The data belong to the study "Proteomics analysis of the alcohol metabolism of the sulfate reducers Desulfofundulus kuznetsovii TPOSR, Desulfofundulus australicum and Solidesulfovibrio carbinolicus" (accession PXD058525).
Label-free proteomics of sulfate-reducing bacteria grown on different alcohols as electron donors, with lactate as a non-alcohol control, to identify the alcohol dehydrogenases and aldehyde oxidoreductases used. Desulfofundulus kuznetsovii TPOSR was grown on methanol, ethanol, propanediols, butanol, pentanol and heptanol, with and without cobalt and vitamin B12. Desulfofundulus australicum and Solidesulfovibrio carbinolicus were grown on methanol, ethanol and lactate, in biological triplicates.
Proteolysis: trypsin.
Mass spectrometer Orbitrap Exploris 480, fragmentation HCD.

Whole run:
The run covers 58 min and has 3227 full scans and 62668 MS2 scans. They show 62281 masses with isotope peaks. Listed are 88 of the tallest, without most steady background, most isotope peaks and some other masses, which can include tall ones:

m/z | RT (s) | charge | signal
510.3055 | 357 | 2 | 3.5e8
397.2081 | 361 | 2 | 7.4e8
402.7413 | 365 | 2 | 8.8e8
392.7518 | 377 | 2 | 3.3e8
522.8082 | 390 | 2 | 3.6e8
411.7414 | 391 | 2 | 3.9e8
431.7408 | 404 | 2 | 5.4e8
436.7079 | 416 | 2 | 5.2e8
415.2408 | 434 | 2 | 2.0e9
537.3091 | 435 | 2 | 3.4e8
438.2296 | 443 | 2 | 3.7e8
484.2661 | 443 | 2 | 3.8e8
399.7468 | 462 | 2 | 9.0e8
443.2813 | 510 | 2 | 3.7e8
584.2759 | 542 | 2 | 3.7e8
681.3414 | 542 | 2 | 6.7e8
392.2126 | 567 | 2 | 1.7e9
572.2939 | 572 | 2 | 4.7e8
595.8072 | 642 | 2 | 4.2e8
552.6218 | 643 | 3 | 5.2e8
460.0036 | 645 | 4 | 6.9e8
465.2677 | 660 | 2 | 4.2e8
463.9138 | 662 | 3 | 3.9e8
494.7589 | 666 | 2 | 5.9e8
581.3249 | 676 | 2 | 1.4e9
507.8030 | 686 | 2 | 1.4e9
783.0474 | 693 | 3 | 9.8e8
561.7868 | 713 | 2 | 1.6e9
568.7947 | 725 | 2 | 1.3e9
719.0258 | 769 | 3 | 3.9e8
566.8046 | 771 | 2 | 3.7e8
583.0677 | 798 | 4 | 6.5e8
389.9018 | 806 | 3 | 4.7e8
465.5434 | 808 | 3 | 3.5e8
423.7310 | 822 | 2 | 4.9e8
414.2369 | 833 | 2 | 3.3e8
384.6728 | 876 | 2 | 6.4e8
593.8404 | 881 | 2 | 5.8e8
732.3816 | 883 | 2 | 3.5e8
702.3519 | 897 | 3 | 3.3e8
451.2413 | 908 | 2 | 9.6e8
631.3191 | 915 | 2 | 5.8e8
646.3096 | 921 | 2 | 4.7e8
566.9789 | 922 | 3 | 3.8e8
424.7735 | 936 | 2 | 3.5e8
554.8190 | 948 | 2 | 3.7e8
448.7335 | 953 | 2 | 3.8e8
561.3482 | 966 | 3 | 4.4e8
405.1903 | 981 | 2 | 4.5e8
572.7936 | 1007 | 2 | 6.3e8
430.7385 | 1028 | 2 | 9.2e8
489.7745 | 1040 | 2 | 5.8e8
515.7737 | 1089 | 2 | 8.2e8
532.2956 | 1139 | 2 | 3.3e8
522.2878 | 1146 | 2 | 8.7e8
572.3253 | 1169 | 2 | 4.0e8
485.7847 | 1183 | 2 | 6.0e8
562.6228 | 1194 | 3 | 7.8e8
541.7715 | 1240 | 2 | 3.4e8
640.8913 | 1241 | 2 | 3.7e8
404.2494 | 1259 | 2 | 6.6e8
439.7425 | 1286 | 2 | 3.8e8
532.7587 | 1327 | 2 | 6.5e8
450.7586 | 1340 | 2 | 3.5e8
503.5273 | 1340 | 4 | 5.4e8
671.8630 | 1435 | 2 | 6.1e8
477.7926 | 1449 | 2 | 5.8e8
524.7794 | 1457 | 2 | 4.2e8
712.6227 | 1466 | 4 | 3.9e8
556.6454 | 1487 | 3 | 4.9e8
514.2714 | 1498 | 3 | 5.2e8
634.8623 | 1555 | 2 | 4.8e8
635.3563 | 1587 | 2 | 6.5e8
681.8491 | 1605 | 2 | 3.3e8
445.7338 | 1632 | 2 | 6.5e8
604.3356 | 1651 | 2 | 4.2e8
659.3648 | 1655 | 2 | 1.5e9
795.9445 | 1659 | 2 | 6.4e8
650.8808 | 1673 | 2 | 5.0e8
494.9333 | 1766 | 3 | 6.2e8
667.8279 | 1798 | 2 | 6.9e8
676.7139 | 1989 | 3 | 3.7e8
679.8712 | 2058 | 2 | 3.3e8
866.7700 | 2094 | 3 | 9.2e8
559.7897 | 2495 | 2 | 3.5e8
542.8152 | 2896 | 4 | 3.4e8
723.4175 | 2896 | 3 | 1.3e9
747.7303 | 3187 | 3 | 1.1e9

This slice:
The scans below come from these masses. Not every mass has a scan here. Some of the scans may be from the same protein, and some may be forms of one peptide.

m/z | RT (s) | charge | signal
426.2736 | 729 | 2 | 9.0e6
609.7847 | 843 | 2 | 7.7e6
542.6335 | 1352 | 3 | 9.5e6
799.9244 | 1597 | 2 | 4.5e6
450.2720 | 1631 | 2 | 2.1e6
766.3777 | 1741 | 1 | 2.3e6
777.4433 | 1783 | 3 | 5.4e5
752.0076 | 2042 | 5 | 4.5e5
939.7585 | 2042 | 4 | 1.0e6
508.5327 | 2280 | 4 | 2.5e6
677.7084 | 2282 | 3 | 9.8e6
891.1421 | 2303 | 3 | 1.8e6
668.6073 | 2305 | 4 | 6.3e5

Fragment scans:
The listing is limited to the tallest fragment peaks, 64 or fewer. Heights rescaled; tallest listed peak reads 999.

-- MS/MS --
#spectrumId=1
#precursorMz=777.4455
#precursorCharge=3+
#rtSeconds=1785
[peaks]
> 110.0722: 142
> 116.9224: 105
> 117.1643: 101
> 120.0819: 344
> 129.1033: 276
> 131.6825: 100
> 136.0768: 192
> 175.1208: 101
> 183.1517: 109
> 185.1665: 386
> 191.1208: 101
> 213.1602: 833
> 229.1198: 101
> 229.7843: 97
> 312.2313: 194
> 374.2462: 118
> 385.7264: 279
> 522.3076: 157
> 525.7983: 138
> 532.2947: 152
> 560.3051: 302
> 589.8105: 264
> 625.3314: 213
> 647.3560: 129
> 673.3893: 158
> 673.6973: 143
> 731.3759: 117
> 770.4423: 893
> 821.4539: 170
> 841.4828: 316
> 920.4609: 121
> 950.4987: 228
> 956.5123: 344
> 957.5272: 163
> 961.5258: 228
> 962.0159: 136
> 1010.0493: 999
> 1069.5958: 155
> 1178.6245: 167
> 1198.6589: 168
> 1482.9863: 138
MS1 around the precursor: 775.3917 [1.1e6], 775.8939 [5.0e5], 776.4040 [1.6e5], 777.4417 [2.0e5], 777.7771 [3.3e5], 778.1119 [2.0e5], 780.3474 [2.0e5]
Peptide call: LVVPPQAKEAVELDAPIGENLK (very likely)
Protein: Fructose-1,6-bisphosphatase (glpX, A0A4P6HK95, Solidesulfovibrio carbinolicus)
Peak labels: y1-H2O (129.1033) | a2 (185.1665) | b2 (213.1602) | int(VE) (229.1198) | b3 (312.2313) | y3 (374.2462) | y7 2+ (385.7264) | int(PPQAK) (522.3076) | y5 (560.3051) | int(PQAKEA) (625.3314) | y6 (673.3893) | y19 3+ (673.6973) | y7 (770.4423) | y8 (841.4828) | y9 (956.5123) | y18 2+ (961.5258) | y19 2+ (1010.0493) | y10 (1069.5958) | y11 (1198.6589)

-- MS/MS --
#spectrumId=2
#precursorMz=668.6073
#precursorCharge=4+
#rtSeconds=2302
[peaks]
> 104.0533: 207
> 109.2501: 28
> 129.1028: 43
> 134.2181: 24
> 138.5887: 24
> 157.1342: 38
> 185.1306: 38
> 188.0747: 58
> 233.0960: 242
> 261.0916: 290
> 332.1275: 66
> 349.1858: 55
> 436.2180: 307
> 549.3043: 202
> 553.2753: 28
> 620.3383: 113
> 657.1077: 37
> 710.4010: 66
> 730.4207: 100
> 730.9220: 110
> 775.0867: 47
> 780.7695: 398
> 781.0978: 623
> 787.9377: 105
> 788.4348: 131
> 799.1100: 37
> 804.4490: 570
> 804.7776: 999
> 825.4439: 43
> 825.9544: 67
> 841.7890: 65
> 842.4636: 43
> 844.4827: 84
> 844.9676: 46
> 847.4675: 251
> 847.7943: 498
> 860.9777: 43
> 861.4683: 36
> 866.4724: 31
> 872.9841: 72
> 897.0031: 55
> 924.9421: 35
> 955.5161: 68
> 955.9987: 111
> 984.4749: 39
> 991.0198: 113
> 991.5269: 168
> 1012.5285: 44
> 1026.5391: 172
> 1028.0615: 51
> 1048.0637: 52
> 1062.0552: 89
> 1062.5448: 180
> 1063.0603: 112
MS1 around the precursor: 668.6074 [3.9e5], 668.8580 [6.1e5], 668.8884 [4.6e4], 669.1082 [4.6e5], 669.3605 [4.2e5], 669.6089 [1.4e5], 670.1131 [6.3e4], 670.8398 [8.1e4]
Peptide call: MEAPDRNLGLDLVRVTEAAALSSSR (near certain)
Protein: Fructose-1,6-bisphosphatase (glpX, A0A4P6HK95, Solidesulfovibrio carbinolicus)
Peak labels: M immonium (104.0533) | int(AL-CO) (157.1342) | int(AL) (185.1306) | a2 (233.0960) | b2 (261.0916) | b3 (332.1275) | y3 (349.1858) | y4 (436.2180) | y5 (549.3043) | y6 (620.3383) | y14 2+ (730.4207) | y14 2+ isotope (730.9220) | b22 3+ (775.0867) | y22 3+ (780.7695) | y22 3+ isotope (781.0978) | y15 2+ (787.9377) | y15 2+ isotope (788.4348) | y23 3+ (804.4490) | y23 3+ isotope (804.7776) | y16 2+ (844.4827) | y24 3+ (847.4675) | y24 3+ isotope (847.7943) | y17 2+ (872.9841) | b17 2+ (955.5161) | b9 (984.4749) | b18 2+ (991.0198) | b18 2+ isotope (991.5269) | b19 2+ (1026.5391) | b20 2+ (1062.0552)

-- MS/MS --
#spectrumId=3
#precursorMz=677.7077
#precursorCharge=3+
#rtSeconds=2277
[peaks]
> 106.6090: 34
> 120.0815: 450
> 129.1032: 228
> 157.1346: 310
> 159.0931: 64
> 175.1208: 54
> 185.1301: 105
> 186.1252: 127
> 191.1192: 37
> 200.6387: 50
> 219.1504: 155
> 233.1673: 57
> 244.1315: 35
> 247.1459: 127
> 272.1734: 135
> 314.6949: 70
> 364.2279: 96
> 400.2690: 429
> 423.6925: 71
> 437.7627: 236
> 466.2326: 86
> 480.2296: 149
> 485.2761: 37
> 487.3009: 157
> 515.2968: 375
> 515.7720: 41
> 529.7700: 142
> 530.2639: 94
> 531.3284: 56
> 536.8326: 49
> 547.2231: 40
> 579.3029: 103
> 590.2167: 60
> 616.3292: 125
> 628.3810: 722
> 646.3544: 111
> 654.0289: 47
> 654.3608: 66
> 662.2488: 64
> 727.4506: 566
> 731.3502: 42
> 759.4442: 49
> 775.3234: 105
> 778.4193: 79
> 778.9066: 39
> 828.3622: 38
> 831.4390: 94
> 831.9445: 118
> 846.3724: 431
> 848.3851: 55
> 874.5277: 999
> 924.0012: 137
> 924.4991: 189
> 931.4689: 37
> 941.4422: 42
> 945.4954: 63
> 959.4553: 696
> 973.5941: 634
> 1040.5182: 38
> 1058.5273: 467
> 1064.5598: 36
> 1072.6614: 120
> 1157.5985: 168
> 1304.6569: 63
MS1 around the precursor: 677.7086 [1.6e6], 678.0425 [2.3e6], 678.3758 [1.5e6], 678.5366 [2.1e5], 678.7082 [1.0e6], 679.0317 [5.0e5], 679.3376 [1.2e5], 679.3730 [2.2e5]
Peptide call: ALGKDMDDLVVFVLDKPR (near certain)
Protein: Fructose-1,6-bisphosphatase (glpX, A0A4P6HK95, Solidesulfovibrio carbinolicus)
Peak labels: F immonium (120.0815) | a2 (157.1346) | y1 (175.1208) | b2 (185.1301) | int(GK) (186.1252) | y3 2+ (200.6387) | int(VF-CO) (219.1504) | int(KD) (244.1315) | int(VF) (247.1459) | y2 (272.1734) | y5 2+ (314.6949) | y6 2+ (364.2279) | y3 (400.2690) | b8 2+ (423.6925) | y7 2+ (437.7627) | b9 2+ (480.2296) | b5 (485.2761) | y8 2+ (487.3009) | y4 (515.2968) | b10 2+ (529.7700) | y9 2+ (536.8326) | b11 2+ (579.3029) | y5 (628.3810) | y17 3+ (654.0289) | y17 3+ isotope (654.3608) | y6 (727.4506) | b7 (731.3502) | b8-H2O (828.3622) | y14 2+ (831.4390) | y14 2+ isotope (831.9445) | b8 (846.3724) | y7 (874.5277) | y16 2+ (924.0012) | y16 2+ isotope (924.4991) | a9 (931.4689) | b9-H2O (941.4422) | b9 (959.4553) | y8 (973.5941) | b10-H2O (1040.5182) | b10 (1058.5273) | y9 (1072.6614) | b11 (1157.5985) | b12 (1304.6569)

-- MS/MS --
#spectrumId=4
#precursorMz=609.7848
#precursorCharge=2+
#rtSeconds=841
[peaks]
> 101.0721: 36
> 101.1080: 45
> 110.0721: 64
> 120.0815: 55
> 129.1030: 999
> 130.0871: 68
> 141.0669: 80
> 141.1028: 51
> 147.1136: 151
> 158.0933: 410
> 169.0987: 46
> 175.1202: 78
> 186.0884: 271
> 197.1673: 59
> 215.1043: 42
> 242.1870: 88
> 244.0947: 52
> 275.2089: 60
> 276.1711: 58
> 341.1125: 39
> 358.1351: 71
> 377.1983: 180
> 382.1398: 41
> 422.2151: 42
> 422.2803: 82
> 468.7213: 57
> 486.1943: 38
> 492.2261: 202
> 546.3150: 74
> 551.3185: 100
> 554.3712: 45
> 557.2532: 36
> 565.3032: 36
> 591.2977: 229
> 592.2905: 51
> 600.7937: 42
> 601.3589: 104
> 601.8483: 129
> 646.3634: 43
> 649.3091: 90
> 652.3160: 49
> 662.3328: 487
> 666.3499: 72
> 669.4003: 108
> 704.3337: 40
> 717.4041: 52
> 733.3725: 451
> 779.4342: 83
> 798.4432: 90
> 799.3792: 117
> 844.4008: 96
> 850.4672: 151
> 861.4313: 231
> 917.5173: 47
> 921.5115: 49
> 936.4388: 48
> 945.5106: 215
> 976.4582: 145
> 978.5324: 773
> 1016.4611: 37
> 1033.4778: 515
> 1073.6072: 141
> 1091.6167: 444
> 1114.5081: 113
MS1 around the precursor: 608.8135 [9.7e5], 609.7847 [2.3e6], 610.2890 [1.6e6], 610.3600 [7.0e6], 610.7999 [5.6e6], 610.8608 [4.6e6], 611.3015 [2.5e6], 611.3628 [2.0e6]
Peptide call: NAGDQAAVDAMR (near certain)
Protein: Fructose-1,6-bisphosphatase (glpX, A0A4P6HK95, Solidesulfovibrio carbinolicus)
Peak labels: Q immonium (101.0721) | a2 (158.0933) | y1 (175.1202) | b2 (186.0884) | int(AGD) (244.0947) | b4-NH3 (341.1125) | b4 (358.1351) | y3 (377.1983) | y8-H2O 2+ (422.2151) | b5 (486.1943) | y4 (492.2261) | y5 (591.2977) | y6 (662.3328) | y7 (733.3725) | y8-NH3 (844.4008) | y8 (861.4313) | y9 (976.4582) | y10-NH3 (1016.4611) | y10 (1033.4778)

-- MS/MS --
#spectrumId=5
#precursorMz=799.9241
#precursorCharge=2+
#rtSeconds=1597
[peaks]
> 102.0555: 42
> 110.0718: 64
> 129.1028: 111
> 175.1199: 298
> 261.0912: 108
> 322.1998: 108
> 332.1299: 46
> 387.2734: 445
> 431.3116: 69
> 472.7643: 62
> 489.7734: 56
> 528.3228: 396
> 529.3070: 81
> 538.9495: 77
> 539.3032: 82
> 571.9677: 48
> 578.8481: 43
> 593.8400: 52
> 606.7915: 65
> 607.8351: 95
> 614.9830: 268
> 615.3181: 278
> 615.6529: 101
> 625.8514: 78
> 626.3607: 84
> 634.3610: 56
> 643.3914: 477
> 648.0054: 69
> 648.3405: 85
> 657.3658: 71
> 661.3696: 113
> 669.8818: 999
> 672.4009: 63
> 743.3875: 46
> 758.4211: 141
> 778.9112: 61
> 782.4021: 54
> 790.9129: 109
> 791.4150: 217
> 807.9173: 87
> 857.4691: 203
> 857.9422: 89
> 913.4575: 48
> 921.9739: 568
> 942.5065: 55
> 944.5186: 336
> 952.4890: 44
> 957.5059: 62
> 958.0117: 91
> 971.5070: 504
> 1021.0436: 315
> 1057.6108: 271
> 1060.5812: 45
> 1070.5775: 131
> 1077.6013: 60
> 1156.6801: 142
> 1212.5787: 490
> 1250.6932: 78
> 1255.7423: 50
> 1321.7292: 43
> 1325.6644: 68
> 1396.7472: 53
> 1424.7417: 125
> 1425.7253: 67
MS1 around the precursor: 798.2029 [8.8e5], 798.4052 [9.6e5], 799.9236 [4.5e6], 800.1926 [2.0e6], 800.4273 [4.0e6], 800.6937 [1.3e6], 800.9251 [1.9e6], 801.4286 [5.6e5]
Peptide call: MEAPDRNLGLDLVR (near certain)
Protein: Fructose-1,6-bisphosphatase (glpX, A0A4P6HK95, Solidesulfovibrio carbinolicus)
Peak labels: E immonium (102.0555) | y1 (175.1199) | b2 (261.0912) | b3 (332.1299) | y3 (387.2734) | y9 2+ (528.3228) | b11 2+ (606.7915) | y11-NH3 2+ (625.8514) | y11 2+ (634.3610) | y12-NH3 2+ (661.3696) | y12 2+ (669.8818) | y6 (672.4009) | precursor-H2O 2+ (790.9129) | precursor-NH3 2+ (791.4150) | b11 (1212.5787) | y11-NH3 (1250.6932) | y12-NH3 (1321.7292) | b12 (1325.6644) | b13 (1424.7417)

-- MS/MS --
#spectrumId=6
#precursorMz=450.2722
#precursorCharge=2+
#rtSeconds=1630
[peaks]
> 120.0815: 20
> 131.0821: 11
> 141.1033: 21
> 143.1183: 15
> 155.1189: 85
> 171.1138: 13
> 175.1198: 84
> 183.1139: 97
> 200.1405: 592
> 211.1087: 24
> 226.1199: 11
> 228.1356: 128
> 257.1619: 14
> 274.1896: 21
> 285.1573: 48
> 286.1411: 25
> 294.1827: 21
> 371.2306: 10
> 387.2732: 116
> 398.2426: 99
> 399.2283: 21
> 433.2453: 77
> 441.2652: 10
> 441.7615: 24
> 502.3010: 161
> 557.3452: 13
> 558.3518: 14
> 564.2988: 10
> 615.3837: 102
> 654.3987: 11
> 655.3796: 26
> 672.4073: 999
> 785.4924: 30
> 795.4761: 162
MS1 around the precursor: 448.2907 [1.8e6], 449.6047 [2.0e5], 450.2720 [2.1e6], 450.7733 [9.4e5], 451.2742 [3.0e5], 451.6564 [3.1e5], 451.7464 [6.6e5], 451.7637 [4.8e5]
Relative to scan 5, the neutral mass is about 699.30 Da lighter. Recurring here: scan 5's y1, y3 and y6.
Peptide call: NLGLDLVR (near certain)
Protein: Fructose-1,6-bisphosphatase (glpX, A0A4P6HK95, Solidesulfovibrio carbinolicus)
Peak labels: int(LG-CO) (143.1183) | int(LG) (171.1138) | y1 (175.1198) | a2 (200.1405) | b2-NH3 (211.1087) | b2 (228.1356) | a3 (257.1619) | y2 (274.1896) | b3 (285.1573) | int(GLD) (286.1411) | y3 (387.2732) | b4 (398.2426) | int(LGLD) (399.2283) | precursor-H2O 2+ (441.2652) | precursor-NH3 2+ (441.7615) | y4 (502.3010) | y5 (615.3837) | y6-H2O (654.3987) | y6-NH3 (655.3796) | y6 (672.4073) | y7 (785.4924)

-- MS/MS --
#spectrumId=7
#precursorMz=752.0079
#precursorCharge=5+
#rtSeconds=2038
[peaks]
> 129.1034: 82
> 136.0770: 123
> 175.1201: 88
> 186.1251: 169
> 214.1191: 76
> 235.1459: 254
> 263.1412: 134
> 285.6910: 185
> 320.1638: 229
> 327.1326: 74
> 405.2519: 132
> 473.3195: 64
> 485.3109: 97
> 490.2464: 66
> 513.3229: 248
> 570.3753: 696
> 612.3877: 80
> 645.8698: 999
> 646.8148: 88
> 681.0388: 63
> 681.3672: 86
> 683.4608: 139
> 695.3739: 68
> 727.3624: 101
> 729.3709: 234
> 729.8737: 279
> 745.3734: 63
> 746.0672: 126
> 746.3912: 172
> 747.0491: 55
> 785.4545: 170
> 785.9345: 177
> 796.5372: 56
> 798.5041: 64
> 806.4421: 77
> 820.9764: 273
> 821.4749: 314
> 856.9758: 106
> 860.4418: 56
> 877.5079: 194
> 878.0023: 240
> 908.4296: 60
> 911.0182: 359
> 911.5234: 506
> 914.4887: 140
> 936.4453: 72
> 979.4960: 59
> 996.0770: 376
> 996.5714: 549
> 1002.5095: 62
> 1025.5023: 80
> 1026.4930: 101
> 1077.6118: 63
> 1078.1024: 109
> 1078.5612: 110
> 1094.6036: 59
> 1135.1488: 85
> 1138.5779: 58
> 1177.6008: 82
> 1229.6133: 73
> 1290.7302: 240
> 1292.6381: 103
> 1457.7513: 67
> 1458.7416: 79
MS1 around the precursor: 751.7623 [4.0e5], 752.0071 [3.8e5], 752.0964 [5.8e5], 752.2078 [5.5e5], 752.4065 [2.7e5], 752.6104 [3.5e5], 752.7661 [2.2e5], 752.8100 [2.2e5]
Peptide call: VGSGQGHAVDVAVDPVEGTNLLAYGRPNAISVVGIAPR (very likely)
Protein: Fructose-1,6-bisphosphatase (glpX, A0A4P6HK95, Solidesulfovibrio carbinolicus)
Peak labels: a2 (129.1034) | Y immonium (136.0770) | y1 (175.1201) | y5 (513.3229) | y6 (612.3877) | b14 2+ (646.8148) | y15 2+ (785.4545) | y8 (798.5041) | y16 2+ (820.9764) | y16 2+ isotope (821.4749) | y17 2+ (877.5079) | y17 2+ isotope (878.0023) | b10 (908.4296) | b20-H2O 2+ (936.4453) | b13 (1177.6008) | b14 (1292.6381)
Likely interfering peptide: VYGLPLRDEGELDLLPGLKR/3 at m/z 751.76, with b2 (263.1412) | b3 (320.1638) | y4 (473.3195) | y5 (570.3753) | y6 (683.4608)

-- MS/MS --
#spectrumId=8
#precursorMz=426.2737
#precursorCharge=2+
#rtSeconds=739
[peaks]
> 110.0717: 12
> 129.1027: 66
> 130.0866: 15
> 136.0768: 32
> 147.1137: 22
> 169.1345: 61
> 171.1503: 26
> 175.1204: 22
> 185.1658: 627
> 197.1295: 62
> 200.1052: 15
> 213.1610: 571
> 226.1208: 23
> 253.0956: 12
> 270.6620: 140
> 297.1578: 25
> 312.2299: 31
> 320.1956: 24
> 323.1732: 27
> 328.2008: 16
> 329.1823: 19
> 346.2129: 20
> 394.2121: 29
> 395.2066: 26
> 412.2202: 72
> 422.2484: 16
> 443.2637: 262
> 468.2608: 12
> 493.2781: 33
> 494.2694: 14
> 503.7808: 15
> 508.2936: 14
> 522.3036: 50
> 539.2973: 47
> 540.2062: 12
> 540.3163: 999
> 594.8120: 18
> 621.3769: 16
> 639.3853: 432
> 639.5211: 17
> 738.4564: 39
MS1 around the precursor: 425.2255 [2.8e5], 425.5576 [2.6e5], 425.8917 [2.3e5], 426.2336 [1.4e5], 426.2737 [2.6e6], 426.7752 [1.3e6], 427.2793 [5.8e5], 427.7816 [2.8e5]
Compared with scan 1, the neutral mass is about 1478.78 Da lighter. Shared peaks include scan 1's b2 and b3. Shifted by that mass, divided by the ion's charge: that scan's y19 2+ to 270.6620 (y5 2+ here).
Peptide call: LVVPPQAK (near certain)
Protein: Fructose-1,6-bisphosphatase (glpX, A0A4P6HK95, Solidesulfovibrio carbinolicus)
Peak labels: y1-H2O (129.1027) | y1-NH3 (130.0866) | y1 (147.1137) | int(VP-CO) (169.1345) | a2 (185.1658) | int(VP) (197.1295) | int(QA) (200.1052) | b2 (213.1610) | int(PQ) (226.1208) | y5 2+ (270.6620) | int(PQA) (297.1578) | b3 (312.2299) | y6 2+ (320.1956) | int(PPQ) (323.1732) | y3-H2O (328.2008) | y3-NH3 (329.1823) | y3 (346.2129) | int(PPQA) (394.2121) | y4 (443.2637) | y5 (540.3163) | y6 (639.3853) | y7 (738.4564)

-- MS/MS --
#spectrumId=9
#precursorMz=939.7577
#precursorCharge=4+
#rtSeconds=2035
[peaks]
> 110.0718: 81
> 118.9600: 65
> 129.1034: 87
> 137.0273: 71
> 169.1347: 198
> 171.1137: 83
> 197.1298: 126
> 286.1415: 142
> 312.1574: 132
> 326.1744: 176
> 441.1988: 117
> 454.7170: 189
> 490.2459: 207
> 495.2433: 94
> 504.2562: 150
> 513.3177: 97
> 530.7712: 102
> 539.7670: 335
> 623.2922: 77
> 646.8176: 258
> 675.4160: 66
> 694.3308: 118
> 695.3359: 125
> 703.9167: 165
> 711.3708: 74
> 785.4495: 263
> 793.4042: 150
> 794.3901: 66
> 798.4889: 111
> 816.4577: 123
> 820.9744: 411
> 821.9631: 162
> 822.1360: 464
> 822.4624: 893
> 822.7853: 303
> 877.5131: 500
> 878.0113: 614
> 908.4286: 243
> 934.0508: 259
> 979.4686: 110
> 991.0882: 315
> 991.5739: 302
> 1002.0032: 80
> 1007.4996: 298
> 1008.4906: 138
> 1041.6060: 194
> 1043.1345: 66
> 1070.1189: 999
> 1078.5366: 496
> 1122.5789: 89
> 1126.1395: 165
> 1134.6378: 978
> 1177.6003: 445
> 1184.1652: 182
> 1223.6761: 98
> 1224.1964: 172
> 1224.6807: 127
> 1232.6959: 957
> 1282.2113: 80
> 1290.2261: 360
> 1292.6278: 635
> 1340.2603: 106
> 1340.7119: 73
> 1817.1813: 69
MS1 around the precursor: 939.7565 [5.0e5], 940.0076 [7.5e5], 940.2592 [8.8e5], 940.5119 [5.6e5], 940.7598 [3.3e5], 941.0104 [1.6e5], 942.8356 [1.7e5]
Same neutral mass as scan 7, in a different charge state and at about the same time. The peaks in common include that scan's b13, b14, b14 2+, y5, y8, y15 2+, y16 2+ and y17 2+.
Peptide call: VGSGQGHAVDVAVDPVEGTNLLAYGRPNAISVVGIAPR (near certain)
Protein: Fructose-1,6-bisphosphatase (glpX, A0A4P6HK95, Solidesulfovibrio carbinolicus)
Peak labels: H immonium (110.0718) | a2 (129.1034) | int(PV-CO) (169.1347) | int(AV) (171.1137) | int(PV) (197.1298) | int(AVD) (286.1415) | int(VDP) (312.1574) | int(PVE) (326.1744) | int(DPVE) (441.1988) | b10 2+ (454.7170) | b11-H2O 2+ (495.2433) | b11 2+ (504.2562) | y5 (513.3177) | b12-H2O 2+ (530.7712) | b12 2+ (539.7670) | b7 (623.2922) | b14 2+ (646.8176) | y13 2+ (675.4160) | b8 (694.3308) | b15 2+ (695.3359) | y14 2+ (703.9167) | y15 2+ (785.4495) | b9 (793.4042) | y8 (798.4889) | y16 2+ (820.9744) | y24 3+ (822.1360) | y17 2+ (877.5131) | y17 2+ isotope (878.0113) | b10 (908.4286) | y18 2+ (934.0508) | y19 2+ (991.0882) | b21 2+ (1002.0032) | b11 (1007.4996) | y20 2+ (1041.6060) | y21 2+ (1070.1189) | b12 (1078.5366) | y22-NH3 2+ (1126.1395) | y22 2+ (1134.6378) | b13 (1177.6003) | y23 2+ (1184.1652) | y24-H2O 2+ (1223.6761) | y24-NH3 2+ (1224.1964) | y24 2+ (1232.6959) | y25 2+ (1290.2261) | b14 (1292.6278)

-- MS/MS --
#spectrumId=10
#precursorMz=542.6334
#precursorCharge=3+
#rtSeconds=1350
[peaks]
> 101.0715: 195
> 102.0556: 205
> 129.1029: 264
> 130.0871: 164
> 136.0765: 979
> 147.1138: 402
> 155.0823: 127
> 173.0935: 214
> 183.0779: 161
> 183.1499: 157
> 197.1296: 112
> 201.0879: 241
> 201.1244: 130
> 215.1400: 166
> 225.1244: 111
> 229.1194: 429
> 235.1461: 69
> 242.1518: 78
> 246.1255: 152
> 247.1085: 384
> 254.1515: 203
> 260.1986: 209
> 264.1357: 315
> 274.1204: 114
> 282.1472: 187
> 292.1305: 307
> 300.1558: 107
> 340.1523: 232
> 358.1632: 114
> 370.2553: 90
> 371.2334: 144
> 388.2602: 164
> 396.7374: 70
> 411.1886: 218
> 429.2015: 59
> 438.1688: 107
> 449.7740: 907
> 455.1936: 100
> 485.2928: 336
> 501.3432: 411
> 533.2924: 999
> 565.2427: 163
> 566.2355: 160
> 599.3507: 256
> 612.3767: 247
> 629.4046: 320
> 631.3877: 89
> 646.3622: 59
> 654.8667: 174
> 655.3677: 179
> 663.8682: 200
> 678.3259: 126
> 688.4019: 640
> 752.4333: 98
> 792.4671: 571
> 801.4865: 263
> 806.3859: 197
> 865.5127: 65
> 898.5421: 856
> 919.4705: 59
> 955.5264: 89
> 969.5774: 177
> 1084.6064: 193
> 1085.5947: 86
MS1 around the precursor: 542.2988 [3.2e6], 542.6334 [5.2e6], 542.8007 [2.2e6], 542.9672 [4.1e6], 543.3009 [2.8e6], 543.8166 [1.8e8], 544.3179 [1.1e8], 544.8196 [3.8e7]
Peptide call: EAVELDAPIGENLKK (near certain)
Protein: Fructose-1,6-bisphosphatase (glpX, A0A4P6HK95, Solidesulfovibrio carbinolicus)
Peak labels: a1 (102.0556) | y1-H2O (129.1029) | y1-NH3 (130.0871) | y1 (147.1138) | a2 (173.0935) | b2-H2O (183.0779) | b2 (201.0879) | b3-H2O (282.1472) | b3 (300.1558) | int(ELD-H2O) (340.1523) | int(ELD) (358.1632) | b4-H2O (411.1886) | b4 (429.2015) | y8 2+ (449.7740) | y9 2+ (485.2928) | y11 2+ (599.3507) | y12-H2O 2+ (654.8667) | y12-H2O 2+ isotope (655.3677) | y12 2+ (663.8682) | y6 (688.4019) | y7 (801.4865) | y8 (898.5421) | y9 (969.5774) | y10 (1084.6064)

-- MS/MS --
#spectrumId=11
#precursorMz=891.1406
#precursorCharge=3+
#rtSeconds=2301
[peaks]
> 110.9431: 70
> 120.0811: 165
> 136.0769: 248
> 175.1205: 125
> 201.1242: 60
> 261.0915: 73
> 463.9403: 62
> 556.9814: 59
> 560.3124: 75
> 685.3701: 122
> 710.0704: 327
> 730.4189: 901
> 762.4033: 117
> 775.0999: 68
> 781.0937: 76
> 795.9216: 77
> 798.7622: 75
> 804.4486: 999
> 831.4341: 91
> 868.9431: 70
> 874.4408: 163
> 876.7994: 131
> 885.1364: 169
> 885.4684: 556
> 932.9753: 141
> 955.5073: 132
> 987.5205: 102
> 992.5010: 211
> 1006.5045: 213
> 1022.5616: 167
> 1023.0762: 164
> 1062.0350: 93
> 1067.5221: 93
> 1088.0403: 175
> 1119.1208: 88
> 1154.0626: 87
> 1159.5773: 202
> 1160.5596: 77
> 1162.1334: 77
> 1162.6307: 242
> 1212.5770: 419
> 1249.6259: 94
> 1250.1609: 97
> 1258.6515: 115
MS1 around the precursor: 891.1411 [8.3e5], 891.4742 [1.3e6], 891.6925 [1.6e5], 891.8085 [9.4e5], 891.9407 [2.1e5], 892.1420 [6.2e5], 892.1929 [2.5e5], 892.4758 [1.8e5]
Same neutral mass as scan 2, at another charge and at about the same time. Shared peaks include scan 2's b2, b17 2+, b20 2+ and y14 2+.
Peptide call: MEAPDRNLGLDLVRVTEAAALSSSR (very likely)
Protein: Fructose-1,6-bisphosphatase (glpX, A0A4P6HK95, Solidesulfovibrio carbinolicus)
Peak labels: y1 (175.1205) | b2 (261.0915) | y14 2+ (730.4189) | y8 (762.4033) | b15-H2O 2+ (831.4341) | y9-NH3 (874.4408) | precursor-H2O 3+ (885.1364) | precursor-NH3 3+ (885.4684) | b17 2+ (955.5073) | y10 (992.5010) | b20 2+ (1062.0350) | y22-NH3 2+ (1162.1334) | b11 (1212.5770)

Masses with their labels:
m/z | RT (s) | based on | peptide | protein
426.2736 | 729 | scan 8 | LVVPPQAK | glpX
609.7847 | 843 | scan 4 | NAGDQAAVDAMR | glpX
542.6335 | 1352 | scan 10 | EAVELDAPIGENLKK | glpX
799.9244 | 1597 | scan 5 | MEAPDRNLGLDLVR | glpX
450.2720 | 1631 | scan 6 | NLGLDLVR | glpX
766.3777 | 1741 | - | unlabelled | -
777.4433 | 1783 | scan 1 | LVVPPQAKEAVELDAPIGENLK | glpX
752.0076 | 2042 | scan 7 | VGSGQGHAVDVAVDPVEGTNLLAYGRPNAISVVGIAPR | glpX
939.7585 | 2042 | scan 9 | VGSGQGHAVDVAVDPVEGTNLLAYGRPNAISVVGIAPR | glpX
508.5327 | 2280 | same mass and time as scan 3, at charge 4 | ALGKDMDDLVVFVLDKPR | glpX
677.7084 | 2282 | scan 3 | ALGKDMDDLVVFVLDKPR | glpX
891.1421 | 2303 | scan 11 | MEAPDRNLGLDLVRVTEAAALSSSR | glpX
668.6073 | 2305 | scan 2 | MEAPDRNLGLDLVRVTEAAALSSSR | glpX

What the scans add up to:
- Scans 1, 2, 3, 4, 5, 6, 7, 8, 9, 10 and 11: 9 peptides of Fructose-1,6-bisphosphatase (glpX, A0A4P6HK95, Solidesulfovibrio carbinolicus). These scans cover residues 1-25, 33-44, 75-112, 127-149 and 153-170 of its 327 residues.